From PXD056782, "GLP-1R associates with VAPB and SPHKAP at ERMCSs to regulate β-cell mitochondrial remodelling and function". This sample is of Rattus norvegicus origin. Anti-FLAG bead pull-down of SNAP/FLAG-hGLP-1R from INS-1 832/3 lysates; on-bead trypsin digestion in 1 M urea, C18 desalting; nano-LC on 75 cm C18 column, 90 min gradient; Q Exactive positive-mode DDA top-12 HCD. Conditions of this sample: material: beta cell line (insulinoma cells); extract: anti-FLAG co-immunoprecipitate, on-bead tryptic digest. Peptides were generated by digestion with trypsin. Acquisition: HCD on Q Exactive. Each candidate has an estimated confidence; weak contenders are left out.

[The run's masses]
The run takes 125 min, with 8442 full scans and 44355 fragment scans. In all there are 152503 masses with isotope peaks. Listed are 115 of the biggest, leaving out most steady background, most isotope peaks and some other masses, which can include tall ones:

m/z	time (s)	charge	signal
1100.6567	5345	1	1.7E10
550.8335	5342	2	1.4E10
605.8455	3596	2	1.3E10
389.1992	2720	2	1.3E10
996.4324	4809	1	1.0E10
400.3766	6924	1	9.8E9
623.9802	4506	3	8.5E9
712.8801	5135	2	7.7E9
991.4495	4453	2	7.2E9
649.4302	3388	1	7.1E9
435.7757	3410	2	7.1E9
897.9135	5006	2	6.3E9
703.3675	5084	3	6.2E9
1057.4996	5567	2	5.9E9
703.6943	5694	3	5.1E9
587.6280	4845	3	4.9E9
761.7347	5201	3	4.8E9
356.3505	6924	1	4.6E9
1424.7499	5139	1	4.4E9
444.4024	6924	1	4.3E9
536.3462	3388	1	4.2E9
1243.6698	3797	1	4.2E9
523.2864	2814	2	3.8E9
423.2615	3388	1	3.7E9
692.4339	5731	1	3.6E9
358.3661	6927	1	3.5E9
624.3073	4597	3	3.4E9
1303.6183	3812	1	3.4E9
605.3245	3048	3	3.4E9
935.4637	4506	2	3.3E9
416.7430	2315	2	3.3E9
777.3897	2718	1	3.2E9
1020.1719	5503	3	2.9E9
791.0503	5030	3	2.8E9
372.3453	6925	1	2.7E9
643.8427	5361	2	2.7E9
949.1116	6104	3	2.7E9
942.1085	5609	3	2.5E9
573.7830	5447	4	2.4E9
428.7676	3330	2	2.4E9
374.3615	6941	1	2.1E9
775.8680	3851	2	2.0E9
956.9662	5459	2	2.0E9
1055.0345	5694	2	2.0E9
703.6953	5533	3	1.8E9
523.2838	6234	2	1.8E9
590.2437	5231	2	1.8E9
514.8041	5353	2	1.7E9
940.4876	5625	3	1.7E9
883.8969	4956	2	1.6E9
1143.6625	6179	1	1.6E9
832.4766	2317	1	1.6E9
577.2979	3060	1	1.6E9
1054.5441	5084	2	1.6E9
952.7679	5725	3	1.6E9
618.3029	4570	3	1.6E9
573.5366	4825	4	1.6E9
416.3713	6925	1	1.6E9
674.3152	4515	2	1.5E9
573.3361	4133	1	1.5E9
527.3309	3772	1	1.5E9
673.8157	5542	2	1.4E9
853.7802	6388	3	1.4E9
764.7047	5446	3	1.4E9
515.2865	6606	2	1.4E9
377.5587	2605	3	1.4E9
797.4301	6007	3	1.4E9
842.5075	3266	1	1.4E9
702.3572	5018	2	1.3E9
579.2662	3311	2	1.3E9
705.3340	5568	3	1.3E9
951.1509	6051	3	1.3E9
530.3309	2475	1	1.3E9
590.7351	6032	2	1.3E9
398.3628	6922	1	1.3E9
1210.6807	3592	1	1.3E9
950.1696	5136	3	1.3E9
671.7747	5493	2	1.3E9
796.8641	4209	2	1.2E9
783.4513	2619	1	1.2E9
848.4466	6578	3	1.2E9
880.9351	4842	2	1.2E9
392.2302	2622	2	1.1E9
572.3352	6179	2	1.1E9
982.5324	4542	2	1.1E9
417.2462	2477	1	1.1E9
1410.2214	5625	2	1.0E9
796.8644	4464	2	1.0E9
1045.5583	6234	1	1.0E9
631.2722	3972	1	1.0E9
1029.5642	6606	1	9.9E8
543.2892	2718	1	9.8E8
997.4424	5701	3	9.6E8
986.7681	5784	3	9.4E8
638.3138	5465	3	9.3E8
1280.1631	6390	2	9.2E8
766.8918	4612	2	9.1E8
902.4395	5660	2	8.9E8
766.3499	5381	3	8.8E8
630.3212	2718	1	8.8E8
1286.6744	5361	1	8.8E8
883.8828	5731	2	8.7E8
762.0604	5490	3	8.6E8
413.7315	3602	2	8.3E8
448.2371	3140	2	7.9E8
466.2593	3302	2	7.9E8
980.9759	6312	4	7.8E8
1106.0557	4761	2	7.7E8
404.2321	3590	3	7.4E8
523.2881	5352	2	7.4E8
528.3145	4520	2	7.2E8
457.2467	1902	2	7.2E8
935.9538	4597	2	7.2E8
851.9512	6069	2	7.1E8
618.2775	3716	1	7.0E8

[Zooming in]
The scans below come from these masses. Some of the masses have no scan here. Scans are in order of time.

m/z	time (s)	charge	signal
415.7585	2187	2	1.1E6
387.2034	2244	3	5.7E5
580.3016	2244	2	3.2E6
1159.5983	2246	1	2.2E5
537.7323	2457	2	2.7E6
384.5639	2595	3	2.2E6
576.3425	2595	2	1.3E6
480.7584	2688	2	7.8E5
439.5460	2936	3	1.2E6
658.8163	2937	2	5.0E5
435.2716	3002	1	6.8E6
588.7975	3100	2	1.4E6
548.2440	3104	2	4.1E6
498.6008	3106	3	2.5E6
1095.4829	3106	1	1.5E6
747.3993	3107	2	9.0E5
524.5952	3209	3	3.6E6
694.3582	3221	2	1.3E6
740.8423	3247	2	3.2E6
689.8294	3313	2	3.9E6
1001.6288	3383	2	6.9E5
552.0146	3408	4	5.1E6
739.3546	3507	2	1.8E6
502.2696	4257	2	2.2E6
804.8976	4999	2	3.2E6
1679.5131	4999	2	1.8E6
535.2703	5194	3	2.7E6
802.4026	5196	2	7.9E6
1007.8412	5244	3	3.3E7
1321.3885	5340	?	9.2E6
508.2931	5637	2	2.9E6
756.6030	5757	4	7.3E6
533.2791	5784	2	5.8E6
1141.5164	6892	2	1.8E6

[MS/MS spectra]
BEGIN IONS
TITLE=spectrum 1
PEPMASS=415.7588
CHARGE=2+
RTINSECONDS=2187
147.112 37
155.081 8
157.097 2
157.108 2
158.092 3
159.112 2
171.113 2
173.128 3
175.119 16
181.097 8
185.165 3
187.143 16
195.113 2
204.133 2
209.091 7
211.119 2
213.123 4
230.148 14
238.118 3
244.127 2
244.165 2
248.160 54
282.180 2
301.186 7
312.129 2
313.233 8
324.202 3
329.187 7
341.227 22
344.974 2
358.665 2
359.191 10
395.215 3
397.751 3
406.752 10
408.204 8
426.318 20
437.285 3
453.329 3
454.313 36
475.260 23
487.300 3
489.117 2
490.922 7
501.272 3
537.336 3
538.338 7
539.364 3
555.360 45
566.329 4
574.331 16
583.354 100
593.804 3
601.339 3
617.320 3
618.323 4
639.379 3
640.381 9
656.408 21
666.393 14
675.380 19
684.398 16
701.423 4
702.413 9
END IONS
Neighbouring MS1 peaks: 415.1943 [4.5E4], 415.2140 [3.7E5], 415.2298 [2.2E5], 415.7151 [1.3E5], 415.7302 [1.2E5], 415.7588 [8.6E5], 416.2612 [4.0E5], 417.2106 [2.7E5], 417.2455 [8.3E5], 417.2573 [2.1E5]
Proposed sequence: RALIETK (85%); RALLETK (5%)
These differ only by I and L, which have the same mass.
Peak identities for the first candidate:
  147.112 y1
  211.119 b2-NH3
  230.148 y2-H2O
  248.160 y2
  313.233 a3
  324.202 b3-NH3
  341.227 b3
  359.191 y3-H2O
  406.752 prec-H2O^2
  426.318 a4
  437.285 b4-NH3
  454.313 b4
  555.360 a5
  566.329 b5-NH3
  583.354 b5
  656.408 a6
  666.393 b6-H2O
  684.398 b6

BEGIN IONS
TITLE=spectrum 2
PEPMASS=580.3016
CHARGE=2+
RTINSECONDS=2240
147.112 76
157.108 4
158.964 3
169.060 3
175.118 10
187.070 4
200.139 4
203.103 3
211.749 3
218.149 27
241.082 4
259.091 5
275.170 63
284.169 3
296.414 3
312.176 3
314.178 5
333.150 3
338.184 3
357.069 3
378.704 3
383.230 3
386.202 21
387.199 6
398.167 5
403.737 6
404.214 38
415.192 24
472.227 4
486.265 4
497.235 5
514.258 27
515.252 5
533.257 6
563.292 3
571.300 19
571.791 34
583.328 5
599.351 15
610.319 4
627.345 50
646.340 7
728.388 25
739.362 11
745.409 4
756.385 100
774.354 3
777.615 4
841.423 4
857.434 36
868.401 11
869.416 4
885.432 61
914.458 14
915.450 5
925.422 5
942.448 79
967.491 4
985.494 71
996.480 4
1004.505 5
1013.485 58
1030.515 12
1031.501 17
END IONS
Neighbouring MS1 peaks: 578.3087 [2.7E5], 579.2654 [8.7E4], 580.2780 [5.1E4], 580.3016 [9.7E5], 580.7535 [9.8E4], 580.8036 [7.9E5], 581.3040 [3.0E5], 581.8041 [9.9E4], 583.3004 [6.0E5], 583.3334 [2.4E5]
Proposed sequence: REEVLEEGAK (99%)
Peak identities:
  147.112 y1
  169.060 int EG-H2O
  187.070 int EG
  200.139 y2-H2O
  218.149 y2
  241.082 int EE-H2O
  259.091 int EE
  275.170 y3
  314.178 b5^2
  386.202 y4-H2O
  387.199 a3
  398.167 b3-NH3
  404.214 y4
  415.192 b3
  486.265 a4
  497.235 b4-NH3
  514.258 b4
  515.252 y5-H2O
  533.257 y5
  571.300 prec-H2O^2
  571.791 prec-NH3^2
  599.351 a5
  610.319 b5-NH3
  627.345 b5
  646.340 y6
  728.388 y7-NH3
  739.362 b6-NH3
  745.409 y7
  756.385 b6
  857.434 y8-NH3
  868.401 b7-NH3
  885.432 b7
  914.458 a8
  925.422 b8-NH3
  942.448 b8
  985.494 y9-H2O
  1013.485 b9

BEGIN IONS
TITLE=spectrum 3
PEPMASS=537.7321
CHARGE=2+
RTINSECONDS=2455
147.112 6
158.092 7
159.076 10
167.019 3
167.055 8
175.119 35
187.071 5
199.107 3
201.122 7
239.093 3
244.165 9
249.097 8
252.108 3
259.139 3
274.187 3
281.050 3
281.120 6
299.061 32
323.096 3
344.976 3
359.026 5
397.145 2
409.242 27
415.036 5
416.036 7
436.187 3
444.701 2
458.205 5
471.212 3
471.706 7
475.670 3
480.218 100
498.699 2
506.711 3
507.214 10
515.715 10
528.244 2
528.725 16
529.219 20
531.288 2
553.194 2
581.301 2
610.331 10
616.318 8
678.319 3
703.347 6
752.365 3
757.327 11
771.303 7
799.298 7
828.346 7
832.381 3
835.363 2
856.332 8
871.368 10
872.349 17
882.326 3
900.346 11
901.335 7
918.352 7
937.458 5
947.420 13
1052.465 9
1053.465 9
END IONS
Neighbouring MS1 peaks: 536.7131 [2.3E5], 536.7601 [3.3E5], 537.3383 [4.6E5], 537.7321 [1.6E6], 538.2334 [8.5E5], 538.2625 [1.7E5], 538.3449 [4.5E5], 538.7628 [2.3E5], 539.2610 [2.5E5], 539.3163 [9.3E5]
Proposed sequence: not identified

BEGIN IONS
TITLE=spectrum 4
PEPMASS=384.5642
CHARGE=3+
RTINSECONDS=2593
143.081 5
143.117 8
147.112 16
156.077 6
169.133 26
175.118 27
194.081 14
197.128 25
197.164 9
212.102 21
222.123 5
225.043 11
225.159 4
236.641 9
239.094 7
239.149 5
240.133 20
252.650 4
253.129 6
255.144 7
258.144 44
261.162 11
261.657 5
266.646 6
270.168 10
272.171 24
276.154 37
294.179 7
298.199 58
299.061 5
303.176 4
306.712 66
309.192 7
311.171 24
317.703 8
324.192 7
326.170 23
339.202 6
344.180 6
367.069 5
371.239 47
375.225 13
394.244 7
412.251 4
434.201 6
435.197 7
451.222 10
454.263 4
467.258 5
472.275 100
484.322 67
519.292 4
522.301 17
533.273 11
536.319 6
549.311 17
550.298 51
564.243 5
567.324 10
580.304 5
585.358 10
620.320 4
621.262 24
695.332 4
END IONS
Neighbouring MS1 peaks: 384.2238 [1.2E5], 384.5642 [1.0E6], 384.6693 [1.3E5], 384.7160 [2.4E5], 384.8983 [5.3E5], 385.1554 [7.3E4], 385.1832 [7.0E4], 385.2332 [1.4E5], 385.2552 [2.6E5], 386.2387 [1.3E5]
Proposed sequence: QKPNVLPVEK (99%)
Peak identities:
  147.112 y1
  236.641 y4^2
  239.149 b2-H2O
  240.133 b2-NH3
  258.144 y2-H2O
  276.154 y2
  311.171 int PNV
  326.170 int PVE
  375.225 y3
  454.263 y4-H2O
  472.275 y4
  549.311 b5-H2O
  550.298 b5-NH3
  567.324 b5
  585.358 y5

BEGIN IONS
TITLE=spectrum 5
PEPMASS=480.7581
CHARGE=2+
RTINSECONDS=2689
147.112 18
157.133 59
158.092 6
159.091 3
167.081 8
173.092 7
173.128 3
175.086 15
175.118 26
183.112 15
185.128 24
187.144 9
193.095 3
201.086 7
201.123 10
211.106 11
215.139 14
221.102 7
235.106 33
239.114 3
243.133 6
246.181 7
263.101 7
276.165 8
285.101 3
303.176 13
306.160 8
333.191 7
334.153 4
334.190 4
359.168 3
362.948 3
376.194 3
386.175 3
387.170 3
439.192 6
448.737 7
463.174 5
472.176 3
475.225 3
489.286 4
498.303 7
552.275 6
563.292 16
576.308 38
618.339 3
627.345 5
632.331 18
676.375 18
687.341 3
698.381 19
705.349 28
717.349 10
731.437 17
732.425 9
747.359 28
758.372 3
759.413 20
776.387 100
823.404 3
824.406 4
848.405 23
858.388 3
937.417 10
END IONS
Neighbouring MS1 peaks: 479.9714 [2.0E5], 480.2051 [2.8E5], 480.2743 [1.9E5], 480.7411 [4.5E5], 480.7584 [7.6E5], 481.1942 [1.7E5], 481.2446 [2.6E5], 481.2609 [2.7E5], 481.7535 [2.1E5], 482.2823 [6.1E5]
Proposed sequence: AIAESLNSR (99%)
Peak identities:
  157.133 a2
  158.092 y1-NH3
  175.118 y1
  185.128 b2
  359.168 y3-NH3
  376.194 y3
  576.308 y5
  687.341 y6-H2O
  705.349 y6
  758.372 y7-H2O
  776.387 y7

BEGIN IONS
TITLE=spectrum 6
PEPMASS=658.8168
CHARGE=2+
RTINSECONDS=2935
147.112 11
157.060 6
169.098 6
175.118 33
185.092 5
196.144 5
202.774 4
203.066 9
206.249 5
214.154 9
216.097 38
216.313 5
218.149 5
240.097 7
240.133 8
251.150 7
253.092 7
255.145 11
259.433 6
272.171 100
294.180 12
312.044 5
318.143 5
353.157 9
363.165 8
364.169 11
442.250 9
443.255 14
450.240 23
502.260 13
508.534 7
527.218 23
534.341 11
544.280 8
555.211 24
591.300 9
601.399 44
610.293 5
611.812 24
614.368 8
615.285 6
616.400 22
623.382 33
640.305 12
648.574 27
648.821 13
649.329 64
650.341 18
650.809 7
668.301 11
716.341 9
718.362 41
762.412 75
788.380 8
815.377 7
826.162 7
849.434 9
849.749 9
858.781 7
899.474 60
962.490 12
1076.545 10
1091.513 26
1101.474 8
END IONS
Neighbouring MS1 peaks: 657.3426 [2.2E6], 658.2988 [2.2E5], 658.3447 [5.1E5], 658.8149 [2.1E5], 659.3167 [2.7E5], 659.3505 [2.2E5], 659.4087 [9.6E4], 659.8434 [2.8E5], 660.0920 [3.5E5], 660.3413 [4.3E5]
Proposed sequence: SDSQHLFTEPR (99%)
Peak identities:
  175.118 y1
  203.066 b2
  216.097 int SQ
  251.150 int HL
  255.145 y2-NH3
  272.171 y2
  353.157 int SQH
  450.240 y7^2
  502.260 y4
  527.218 a5
  555.211 b5
  640.305 a6
  649.329 y5
  668.301 b6
  762.412 y6
  899.474 y7

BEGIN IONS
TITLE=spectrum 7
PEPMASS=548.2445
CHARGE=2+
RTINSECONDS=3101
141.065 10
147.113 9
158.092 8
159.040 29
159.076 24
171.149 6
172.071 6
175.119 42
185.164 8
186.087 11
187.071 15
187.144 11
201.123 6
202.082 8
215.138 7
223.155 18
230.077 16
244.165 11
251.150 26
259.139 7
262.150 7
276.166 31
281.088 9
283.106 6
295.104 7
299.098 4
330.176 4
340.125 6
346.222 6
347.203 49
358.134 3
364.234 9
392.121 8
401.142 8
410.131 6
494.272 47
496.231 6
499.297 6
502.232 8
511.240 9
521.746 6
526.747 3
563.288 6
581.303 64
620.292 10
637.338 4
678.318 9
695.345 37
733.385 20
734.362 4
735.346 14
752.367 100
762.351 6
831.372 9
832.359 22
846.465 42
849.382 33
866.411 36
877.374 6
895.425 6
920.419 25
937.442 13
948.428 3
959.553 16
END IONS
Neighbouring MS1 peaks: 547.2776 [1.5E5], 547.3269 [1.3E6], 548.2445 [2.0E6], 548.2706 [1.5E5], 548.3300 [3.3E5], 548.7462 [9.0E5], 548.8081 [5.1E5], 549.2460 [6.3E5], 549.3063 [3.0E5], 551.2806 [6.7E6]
Proposed sequence: [+43.0058]-DANGNSFATR (90%)
Peak identities:
  158.092 y1-NH3
  159.040 b1
  172.071 int NG
  175.119 y1
  186.087 int AN
  202.082 a2
  230.077 b2
  259.139 y2-NH3
  276.166 y2
  330.176 y3-NH3
  347.203 y3
  401.142 b4
  494.272 y4
  563.288 y5-H2O
  581.303 y5
  678.318 y6-NH3
  695.345 y6
  734.362 y7-H2O
  735.346 y7-NH3
  752.367 y7
  849.382 y8-NH3
  866.411 y8
  920.419 y9-NH3
  937.442 y9

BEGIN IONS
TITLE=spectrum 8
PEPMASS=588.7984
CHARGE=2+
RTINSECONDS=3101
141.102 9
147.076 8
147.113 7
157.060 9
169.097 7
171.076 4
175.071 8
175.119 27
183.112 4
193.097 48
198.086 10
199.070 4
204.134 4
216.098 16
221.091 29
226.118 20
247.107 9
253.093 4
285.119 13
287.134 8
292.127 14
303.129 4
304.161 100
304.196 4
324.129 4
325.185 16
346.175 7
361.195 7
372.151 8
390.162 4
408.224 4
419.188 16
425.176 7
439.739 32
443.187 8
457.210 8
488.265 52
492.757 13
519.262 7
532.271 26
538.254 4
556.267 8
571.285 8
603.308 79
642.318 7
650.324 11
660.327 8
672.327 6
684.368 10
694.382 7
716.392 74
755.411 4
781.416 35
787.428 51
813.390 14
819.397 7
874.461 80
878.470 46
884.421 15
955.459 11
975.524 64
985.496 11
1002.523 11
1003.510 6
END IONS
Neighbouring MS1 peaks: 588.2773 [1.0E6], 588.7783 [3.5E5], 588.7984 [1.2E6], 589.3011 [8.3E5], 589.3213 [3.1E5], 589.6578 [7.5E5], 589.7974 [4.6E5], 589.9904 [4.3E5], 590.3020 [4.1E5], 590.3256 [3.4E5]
Proposed sequence: SSQSALALDER (99%)
Peak identities:
  147.076 a2
  157.060 b2-H2O
  175.071 b2
  175.119 y1
  198.086 int SQ-H2O
  216.098 int SQ
  285.119 b3-H2O
  287.134 y2-NH3
  303.129 b3
  304.161 y2
  372.151 b4-H2O
  390.162 b4
  419.188 y3
  443.187 b5-H2O
  492.757 y9-H2O^2
  532.271 y4
  556.267 b6-H2O
  603.308 y5
  716.392 y6
  787.428 y7
  874.461 y8
  985.496 y9-NH3
  1002.523 y9

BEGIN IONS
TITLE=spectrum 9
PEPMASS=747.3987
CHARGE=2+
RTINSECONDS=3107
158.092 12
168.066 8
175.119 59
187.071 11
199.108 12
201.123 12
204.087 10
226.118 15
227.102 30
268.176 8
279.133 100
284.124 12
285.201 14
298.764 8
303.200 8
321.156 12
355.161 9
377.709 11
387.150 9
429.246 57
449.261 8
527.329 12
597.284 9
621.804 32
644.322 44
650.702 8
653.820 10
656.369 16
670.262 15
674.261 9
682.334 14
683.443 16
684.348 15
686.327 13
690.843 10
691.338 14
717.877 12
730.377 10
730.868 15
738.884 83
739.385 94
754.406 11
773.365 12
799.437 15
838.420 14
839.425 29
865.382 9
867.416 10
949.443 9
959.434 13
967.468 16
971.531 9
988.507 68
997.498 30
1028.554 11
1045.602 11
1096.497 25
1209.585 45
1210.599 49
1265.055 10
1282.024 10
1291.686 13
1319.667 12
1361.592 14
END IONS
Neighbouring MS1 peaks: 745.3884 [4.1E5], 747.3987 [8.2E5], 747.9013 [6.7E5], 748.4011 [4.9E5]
Proposed sequence: KRLEEQLMQYR (99%)
Peak identities:
  158.092 y1-NH3
  175.119 y1
  268.176 b2-NH3
  285.201 b2
  321.156 y2-NH3
  387.150 int EEQ
  449.261 b7^2
  527.329 b4
  597.284 y4
  656.369 b5
  738.884 prec-NH3^2
  739.385 prec-NH3^2 13C
  838.420 y6
  949.443 y7-H2O
  967.468 y7
  1028.554 b8
  1096.497 y8
  1209.585 y9
  1210.599 y9 13C
  1291.686 a10
  1319.667 b10

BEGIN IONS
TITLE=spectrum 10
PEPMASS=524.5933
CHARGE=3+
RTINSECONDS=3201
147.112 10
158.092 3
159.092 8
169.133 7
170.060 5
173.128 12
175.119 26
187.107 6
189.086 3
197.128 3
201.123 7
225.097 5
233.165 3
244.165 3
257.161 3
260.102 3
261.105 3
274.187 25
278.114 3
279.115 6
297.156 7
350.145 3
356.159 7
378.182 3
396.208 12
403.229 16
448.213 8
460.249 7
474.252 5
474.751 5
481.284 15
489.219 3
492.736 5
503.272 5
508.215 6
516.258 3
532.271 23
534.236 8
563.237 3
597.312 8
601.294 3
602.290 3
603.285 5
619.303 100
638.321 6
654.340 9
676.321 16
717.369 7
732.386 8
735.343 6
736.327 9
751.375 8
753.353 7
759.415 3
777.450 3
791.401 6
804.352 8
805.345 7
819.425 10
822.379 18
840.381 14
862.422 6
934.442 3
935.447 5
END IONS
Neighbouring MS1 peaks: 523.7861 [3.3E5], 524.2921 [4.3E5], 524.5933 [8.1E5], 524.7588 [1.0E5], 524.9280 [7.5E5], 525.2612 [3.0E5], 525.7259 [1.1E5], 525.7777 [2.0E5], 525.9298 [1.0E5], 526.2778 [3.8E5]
Proposed sequence: QTHGTIDSLSEEVR (99%)
Peak identities:
  158.092 y1-NH3
  173.128 int SL-CO
  175.119 y1
  201.123 int SL
  257.161 y2-NH3
  274.187 y2
  350.145 b3-NH3
  403.229 y3
  508.215 b5-NH3
  532.271 y4
  601.294 y5-H2O
  619.303 y5
  638.321 b6
  732.386 y6
  735.343 b7-H2O
  736.327 b7-NH3
  753.353 b7
  819.425 y7
  822.379 b8-H2O
  840.381 b8
  934.442 y8
  935.447 b9-H2O

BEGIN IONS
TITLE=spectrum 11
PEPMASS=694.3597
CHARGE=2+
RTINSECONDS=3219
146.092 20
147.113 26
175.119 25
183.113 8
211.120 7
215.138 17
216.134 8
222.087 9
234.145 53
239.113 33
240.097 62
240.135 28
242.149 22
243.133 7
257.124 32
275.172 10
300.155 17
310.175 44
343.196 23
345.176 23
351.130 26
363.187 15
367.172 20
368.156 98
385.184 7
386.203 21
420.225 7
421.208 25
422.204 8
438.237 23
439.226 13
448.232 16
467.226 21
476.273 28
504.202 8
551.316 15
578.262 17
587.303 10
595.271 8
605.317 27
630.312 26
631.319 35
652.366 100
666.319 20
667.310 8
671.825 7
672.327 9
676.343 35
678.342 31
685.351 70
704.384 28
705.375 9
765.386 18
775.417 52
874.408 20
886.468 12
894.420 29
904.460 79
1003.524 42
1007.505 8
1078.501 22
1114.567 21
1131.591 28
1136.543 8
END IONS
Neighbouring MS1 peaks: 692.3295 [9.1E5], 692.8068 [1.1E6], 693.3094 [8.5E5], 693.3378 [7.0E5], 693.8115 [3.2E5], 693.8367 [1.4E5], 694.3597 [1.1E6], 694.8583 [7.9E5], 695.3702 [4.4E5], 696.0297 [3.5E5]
Proposed sequence: QQQVEAVELESK (99%)
Peak identities:
  147.113 y1
  215.138 int EL-CO
  216.134 y2-H2O
  234.145 y2
  239.113 b2-H2O
  240.097 b2-NH3
  243.133 int EL
  257.124 b2
  300.155 int VEA
  345.176 y3-H2O
  363.187 y3
  367.172 b3-H2O
  368.156 b3-NH3
  385.184 b3
  467.226 b4-NH3
  476.273 y4
  587.303 y5-H2O
  605.317 y5
  666.319 b6-H2O
  667.310 b6-NH3
  685.351 prec-H2O^2
  704.384 y6
  765.386 b7-H2O
  775.417 y7
  894.420 b8-H2O
  904.460 y8
  1003.524 y9
  1007.505 b9-H2O
  1114.567 y10-NH3
  1131.591 y10
  1136.543 b10-H2O

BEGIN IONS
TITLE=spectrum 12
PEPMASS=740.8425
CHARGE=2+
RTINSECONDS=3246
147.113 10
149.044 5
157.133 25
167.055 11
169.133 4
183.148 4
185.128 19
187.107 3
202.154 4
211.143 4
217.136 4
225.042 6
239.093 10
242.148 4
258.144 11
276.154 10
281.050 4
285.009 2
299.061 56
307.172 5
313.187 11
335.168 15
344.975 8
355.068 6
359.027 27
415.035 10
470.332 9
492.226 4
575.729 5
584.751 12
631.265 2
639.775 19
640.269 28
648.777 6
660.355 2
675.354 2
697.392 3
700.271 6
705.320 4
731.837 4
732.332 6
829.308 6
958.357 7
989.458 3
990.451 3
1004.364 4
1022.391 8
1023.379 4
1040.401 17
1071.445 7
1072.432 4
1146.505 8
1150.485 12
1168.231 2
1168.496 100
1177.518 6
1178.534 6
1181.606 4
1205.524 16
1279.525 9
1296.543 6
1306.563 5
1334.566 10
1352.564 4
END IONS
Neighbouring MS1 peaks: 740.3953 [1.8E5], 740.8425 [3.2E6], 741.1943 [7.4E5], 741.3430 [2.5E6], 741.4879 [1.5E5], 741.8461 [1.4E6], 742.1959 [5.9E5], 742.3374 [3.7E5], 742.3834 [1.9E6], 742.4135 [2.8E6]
Proposed sequence: ALQPLEEGESEEK + a sodium ion in place of a proton (+21.982 Da) (site open) (90%)
Peak identities:
  147.113 y1
  157.133 a2
  183.148 int PL-CO
  185.128 b2
  211.143 int PL
  242.148 int LQ
  258.144 y2-H2O
  276.154 y2
  313.187 b3
  492.226 y4
  584.751 y10^2
  639.775 y11-H2O^2
  640.269 y11-NH3^2
  648.777 y11^2
  700.271 y6
  705.320 y12^2
  731.837 prec-H2O^2
  732.332 prec-NH3^2
  829.308 y7
  958.357 y8
  989.458 b9
  1071.445 y9
  1150.485 y10-H2O
  1168.496 y10
  1205.524 b11
  1279.525 y11-NH3
  1296.543 y11
  1334.566 b12

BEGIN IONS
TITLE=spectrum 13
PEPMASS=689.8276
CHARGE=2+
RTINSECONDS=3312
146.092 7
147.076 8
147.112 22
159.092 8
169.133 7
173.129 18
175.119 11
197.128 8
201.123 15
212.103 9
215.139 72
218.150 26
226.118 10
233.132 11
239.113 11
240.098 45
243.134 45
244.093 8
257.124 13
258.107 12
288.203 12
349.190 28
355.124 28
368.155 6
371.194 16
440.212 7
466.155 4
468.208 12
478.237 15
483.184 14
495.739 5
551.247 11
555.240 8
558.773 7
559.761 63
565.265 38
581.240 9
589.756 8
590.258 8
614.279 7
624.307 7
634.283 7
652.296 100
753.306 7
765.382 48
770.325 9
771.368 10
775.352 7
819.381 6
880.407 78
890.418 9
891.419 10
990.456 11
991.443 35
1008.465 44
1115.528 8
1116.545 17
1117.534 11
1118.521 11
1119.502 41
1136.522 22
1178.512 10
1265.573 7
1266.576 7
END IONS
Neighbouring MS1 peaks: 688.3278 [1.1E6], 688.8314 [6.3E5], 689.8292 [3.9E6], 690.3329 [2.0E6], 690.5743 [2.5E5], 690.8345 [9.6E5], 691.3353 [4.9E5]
Proposed sequence: LEQQDLSSEMAK (99%)
Peak identities:
  147.112 y1
  201.123 y2-NH3
  215.139 a2
  218.150 y2
  240.098 int EQ-H2O
  243.134 b2
  244.093 int QD
  257.124 int QQ
  258.107 int EQ
  349.190 y3
  371.194 b3
  478.237 y4
  559.761 y10-H2O^2
  565.265 y5
  614.279 b5
  634.283 y6-H2O
  652.296 y6
  765.382 y7
  880.407 y8
  990.456 y9-H2O
  991.443 y9-NH3
  1008.465 y9
  1118.521 y10-H2O
  1119.502 y10-NH3
  1136.522 y10
  1265.573 y11
  1266.576 y11 13C

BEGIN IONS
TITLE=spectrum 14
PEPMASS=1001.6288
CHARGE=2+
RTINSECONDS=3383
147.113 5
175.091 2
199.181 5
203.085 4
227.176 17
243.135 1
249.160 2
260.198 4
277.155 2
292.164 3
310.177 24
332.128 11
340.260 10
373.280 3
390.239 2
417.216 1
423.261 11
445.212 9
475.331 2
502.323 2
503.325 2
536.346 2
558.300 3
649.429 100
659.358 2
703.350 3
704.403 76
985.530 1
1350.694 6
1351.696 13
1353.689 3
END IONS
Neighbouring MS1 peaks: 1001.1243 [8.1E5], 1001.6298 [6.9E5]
Proposed sequence: unassigned

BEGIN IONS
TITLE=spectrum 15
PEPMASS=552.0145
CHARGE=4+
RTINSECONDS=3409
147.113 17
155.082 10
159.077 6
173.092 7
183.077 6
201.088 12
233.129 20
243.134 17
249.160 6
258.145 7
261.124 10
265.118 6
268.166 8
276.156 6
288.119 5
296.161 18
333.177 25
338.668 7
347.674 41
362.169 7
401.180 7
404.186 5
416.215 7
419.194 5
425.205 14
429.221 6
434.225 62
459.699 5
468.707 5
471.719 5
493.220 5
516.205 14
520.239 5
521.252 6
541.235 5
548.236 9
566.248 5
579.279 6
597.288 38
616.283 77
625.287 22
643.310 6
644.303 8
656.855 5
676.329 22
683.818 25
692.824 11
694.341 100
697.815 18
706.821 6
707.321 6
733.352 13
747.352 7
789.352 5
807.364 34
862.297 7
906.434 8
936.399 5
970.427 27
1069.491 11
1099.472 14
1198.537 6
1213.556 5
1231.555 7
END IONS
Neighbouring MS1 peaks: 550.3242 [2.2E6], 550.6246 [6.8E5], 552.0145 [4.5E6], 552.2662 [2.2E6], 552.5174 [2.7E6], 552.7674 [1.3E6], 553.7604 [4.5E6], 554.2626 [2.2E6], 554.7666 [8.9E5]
Proposed sequence: EALEYKDREDYVPYTGEK (99%)
Peak identities:
  147.113 y1
  159.077 int TG
  173.092 a2
  183.077 b2-H2O
  201.088 b2
  233.129 int PY-CO
  243.134 int LE
  258.145 y2-H2O
  261.124 int PY
  265.118 int YT
  276.156 y2
  288.119 int TGE
  296.161 b3-H2O
  333.177 y3
  338.668 y6-H2O^2
  347.674 y6^2
  362.169 int PYT
  401.180 int DRE
  416.215 y4-H2O
  419.194 int PYTG
  425.205 b7^2
  434.225 y4
  516.205 int DRED
  548.236 int PYTGE
  579.279 y5-H2O
  597.288 y5
  616.283 b10-H2O^2
  625.287 b10^2
  676.329 y6-H2O
  694.341 y6
  697.815 b11-H2O^2
  706.821 b11^2
  707.321 b11^2 13C
  747.352 b12-H2O^2
  1231.555 b10-H2O

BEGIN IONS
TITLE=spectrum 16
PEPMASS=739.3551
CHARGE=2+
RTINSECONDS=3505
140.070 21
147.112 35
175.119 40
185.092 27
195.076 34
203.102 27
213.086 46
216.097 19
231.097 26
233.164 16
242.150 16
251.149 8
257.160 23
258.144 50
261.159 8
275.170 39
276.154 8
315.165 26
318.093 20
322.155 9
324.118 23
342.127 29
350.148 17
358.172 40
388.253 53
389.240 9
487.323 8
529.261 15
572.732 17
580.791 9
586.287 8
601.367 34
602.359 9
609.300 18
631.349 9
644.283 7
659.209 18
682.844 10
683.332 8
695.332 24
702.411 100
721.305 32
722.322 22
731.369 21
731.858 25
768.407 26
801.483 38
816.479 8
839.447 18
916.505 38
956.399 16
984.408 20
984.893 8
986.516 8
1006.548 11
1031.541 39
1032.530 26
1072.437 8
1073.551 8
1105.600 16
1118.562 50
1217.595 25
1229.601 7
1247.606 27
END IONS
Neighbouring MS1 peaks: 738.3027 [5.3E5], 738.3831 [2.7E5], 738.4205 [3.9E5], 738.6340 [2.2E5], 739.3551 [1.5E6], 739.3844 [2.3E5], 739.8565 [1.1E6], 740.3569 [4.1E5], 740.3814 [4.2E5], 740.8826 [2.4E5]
Proposed sequence: ETESDDVTNVIQK (99%)
Peak identities:
  147.112 y1
  203.102 a2
  213.086 b2-H2O
  216.097 int TN
  231.097 b2
  242.150 int IQ
  257.160 y2-H2O
  258.144 y2-NH3
  275.170 y2
  315.165 int VTN
  318.093 int SDD
  342.127 b3-H2O
  388.253 y3
  487.323 y4
  601.367 y5
  659.209 b6-H2O
  702.411 y6
  801.483 y7
  916.505 y8
  1031.541 y9
  1072.437 b10-H2O
  1118.562 y10
  1229.601 y11-H2O
  1247.606 y11

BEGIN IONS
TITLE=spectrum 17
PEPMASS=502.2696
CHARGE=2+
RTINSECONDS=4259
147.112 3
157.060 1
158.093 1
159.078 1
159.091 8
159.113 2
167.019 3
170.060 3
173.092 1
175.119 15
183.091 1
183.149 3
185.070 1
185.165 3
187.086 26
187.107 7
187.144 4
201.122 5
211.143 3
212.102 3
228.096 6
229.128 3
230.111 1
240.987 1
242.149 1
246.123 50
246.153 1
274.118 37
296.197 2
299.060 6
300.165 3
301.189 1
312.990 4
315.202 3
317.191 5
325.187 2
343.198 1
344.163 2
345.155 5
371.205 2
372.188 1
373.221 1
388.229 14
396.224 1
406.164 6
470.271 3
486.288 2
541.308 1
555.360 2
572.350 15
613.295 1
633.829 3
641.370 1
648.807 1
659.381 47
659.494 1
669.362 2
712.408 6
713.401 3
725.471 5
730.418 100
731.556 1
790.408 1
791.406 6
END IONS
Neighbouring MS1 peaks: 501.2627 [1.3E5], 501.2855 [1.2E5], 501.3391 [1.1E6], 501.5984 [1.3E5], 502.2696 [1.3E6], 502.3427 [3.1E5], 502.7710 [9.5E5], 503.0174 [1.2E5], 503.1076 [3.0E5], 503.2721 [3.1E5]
Proposed sequence: SWASALAAAR (99%)
Peak identities:
  158.093 y1-NH3
  159.091 imm W
  175.119 y1
  212.102 int ASA-H2O
  229.128 y2-NH3
  230.111 int ASA
  246.123 a2
  246.153 y2
  274.118 b2
  300.165 y3-NH3
  317.191 y3
  343.198 int ASAL
  345.155 b3
  371.205 y4-NH3
  388.229 y4
  572.350 y6
  641.370 y7-H2O
  659.381 y7
  712.408 y8-H2O
  730.418 y8

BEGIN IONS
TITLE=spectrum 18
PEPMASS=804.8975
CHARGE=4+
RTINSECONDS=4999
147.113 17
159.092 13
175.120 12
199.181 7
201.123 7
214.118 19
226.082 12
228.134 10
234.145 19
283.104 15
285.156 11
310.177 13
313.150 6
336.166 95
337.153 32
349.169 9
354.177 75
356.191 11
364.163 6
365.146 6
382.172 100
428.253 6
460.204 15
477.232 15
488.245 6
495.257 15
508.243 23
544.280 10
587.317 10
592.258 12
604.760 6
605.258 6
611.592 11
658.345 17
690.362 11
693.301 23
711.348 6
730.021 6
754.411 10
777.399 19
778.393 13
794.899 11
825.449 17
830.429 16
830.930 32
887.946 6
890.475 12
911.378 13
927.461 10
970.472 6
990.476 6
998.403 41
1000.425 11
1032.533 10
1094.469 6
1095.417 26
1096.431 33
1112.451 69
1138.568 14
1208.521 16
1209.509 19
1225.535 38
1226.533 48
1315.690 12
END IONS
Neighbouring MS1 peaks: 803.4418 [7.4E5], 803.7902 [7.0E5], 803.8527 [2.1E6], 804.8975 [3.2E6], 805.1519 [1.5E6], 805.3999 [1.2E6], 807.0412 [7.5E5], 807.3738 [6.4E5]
Proposed sequence: GGVAAEALKDPEVCTDPSQLTTHAMGVNIYK with an M+1 precursor (90%)
Peak identities:
  147.113 y1
  214.118 b3
  285.156 b4
  310.177 y2
  356.191 b5
  830.429 y15^2
  830.930 y15^2 13C
  887.946 y16^2
  1032.533 y9
  1138.568 b12

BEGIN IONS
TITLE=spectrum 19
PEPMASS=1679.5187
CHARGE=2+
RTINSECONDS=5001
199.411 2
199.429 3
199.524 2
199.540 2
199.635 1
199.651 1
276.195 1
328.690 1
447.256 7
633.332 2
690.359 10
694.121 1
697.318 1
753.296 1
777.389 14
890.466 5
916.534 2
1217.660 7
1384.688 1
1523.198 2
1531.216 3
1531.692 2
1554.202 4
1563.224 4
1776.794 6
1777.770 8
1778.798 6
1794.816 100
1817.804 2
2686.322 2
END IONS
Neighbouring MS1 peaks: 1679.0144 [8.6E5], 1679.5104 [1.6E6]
Proposed sequence: unidentified

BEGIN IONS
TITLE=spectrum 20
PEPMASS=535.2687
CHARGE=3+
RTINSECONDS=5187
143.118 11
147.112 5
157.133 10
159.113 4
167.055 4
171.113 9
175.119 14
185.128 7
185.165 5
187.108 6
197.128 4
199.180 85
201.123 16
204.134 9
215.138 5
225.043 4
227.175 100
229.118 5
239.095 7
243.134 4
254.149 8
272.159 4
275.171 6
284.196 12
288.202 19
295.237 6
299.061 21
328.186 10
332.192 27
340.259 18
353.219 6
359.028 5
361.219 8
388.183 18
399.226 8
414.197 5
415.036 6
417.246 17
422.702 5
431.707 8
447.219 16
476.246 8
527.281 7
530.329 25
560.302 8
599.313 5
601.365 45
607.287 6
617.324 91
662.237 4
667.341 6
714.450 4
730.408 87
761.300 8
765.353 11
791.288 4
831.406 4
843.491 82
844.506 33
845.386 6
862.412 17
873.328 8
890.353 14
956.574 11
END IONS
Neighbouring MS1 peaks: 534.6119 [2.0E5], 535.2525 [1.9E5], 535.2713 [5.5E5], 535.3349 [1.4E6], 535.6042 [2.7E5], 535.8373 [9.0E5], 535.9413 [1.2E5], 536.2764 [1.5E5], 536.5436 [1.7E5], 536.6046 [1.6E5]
Proposed sequence: VPDNYGDEIAIELR (99%)
Peak identities:
  175.119 y1
  197.128 b2
  288.202 y2
  417.246 y3
  530.329 y4
  601.365 y5
  662.237 int PDNYGD
  714.450 y6
  843.491 y7
  873.328 b8-NH3
  890.353 b8
Likely interfering peptide: ILILGLDGAGK (2+), giving y1 147.112, y2 204.134, b2 227.175, y3 275.171, y4 332.192, b3 340.259, y5 447.219, y6 560.302, y7 617.324, y8 730.408, y10 956.574

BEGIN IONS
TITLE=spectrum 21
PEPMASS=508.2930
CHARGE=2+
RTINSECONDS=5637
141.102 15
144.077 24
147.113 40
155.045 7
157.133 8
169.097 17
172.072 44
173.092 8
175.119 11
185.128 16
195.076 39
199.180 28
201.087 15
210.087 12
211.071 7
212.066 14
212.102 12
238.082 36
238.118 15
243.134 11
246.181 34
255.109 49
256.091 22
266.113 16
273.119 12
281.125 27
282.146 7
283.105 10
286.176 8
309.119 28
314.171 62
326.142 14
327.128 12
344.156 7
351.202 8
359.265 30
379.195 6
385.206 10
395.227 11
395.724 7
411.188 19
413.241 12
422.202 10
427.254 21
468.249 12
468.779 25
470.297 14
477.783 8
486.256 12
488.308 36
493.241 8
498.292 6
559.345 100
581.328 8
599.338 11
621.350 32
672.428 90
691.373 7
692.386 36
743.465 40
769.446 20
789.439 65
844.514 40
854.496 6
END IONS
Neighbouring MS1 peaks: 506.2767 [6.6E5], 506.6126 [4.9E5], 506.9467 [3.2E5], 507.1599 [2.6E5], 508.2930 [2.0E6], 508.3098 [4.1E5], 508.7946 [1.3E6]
Proposed sequence: [+43.0058]-QTALAELVK (90%)
Peak identities:
  144.077 a1
  147.113 y1
  157.133 int AL-CO
  172.072 b1
  173.092 int TA
  185.128 int AL
  201.087 int AE
  243.134 int EL
  246.181 y2
  255.109 b2-H2O
  256.091 b2-NH3
  273.119 b2
  286.176 int TAL
  314.171 int LAE
  326.142 b3-H2O
  327.128 b3-NH3
  344.156 b3
  359.265 y3
  385.206 int ALAE
  413.241 int AELV
  427.254 int LAEL
  470.297 y4-H2O
  488.308 y4
  559.345 y5
  672.428 y6
  743.465 y7
  844.514 y8

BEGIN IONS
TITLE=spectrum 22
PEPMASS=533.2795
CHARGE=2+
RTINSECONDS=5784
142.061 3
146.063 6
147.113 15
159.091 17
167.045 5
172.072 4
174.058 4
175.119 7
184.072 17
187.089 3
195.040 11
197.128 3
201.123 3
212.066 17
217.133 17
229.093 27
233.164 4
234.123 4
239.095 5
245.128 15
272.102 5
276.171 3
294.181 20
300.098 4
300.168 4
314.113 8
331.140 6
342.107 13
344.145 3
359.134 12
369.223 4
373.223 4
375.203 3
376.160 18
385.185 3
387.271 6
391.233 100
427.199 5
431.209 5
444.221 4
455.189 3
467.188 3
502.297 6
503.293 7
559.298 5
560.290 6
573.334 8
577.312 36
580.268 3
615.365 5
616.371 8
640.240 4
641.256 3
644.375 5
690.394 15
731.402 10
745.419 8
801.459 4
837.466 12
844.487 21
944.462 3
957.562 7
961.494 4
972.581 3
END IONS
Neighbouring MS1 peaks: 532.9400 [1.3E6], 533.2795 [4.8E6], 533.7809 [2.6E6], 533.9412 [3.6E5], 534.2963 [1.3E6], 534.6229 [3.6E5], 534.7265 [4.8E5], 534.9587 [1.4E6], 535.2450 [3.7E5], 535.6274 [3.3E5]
Proposed sequence: NNFLWPFK (99%)
Peak identities:
  147.113 y1
  159.091 imm W
  212.066 b2-NH3
  217.133 int PF-CO
  229.093 b2
  245.128 int PF
  276.171 y2-H2O
  294.181 y2
  300.168 int LW
  359.134 b3-NH3
  373.223 y3-H2O
  375.203 int NFL
  376.160 b3
  391.233 y3
  431.209 int WPF
  559.298 y4-H2O
  560.290 y4-NH3
  577.312 y4
  690.394 y5
  837.466 y6

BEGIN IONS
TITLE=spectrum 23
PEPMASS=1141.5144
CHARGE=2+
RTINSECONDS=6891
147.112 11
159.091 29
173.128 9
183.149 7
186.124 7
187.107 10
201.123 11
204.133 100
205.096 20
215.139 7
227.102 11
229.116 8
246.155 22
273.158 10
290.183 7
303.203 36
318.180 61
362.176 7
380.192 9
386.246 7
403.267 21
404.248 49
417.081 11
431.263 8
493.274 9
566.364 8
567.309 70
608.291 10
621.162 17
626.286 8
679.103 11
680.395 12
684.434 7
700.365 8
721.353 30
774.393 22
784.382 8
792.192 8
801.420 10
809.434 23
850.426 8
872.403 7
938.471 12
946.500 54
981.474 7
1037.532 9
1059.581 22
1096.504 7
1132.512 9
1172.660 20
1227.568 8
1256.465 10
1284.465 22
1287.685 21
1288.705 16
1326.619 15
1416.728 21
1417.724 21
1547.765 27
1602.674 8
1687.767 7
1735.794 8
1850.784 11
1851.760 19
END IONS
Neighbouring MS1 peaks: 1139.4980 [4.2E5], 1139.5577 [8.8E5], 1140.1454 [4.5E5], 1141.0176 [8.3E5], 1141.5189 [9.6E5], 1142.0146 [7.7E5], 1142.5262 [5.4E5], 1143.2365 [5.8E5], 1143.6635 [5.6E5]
Proposed sequence: unassigned

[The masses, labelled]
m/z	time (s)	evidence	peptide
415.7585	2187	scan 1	RALIETK
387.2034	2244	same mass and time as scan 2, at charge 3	REEVLEEGAK
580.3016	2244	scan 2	REEVLEEGAK
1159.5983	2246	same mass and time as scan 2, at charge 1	REEVLEEGAK
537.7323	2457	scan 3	unassigned
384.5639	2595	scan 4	QKPNVLPVEK
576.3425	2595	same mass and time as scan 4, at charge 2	QKPNVLPVEK
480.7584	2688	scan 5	AIAESLNSR
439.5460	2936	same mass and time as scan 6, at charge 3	SDSQHLFTEPR
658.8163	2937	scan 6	SDSQHLFTEPR
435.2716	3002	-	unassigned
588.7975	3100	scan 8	SSQSALALDER
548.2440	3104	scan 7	[+43.0058]-DANGNSFATR
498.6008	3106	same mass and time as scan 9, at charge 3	KRLEEQLMQYR
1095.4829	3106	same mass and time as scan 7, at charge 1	[+43.0058]-DANGNSFATR
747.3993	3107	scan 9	KRLEEQLMQYR
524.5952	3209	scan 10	QTHGTIDSLSEEVR
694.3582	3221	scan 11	QQQVEAVELESK
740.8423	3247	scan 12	ALQPLEEGESEEK with a sodium ion in place of a proton (+21.982 Da); the site is not settled
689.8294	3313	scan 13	LEQQDLSSEMAK
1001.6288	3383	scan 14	unassigned
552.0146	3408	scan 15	EALEYKDREDYVPYTGEK
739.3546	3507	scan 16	ETESDDVTNVIQK
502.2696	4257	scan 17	SWASALAAAR
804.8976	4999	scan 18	GGVAAEALKDPEVCTDPSQLTTHAMGVNIYK with an M+1 precursor
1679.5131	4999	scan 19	unassigned
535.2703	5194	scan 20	VPDNYGDEIAIELR
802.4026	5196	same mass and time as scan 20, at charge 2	VPDNYGDEIAIELR
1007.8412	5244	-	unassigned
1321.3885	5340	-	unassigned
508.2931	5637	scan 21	[+43.0058]-QTALAELVK
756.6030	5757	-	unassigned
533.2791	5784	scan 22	NNFLWPFK
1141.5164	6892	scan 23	unassigned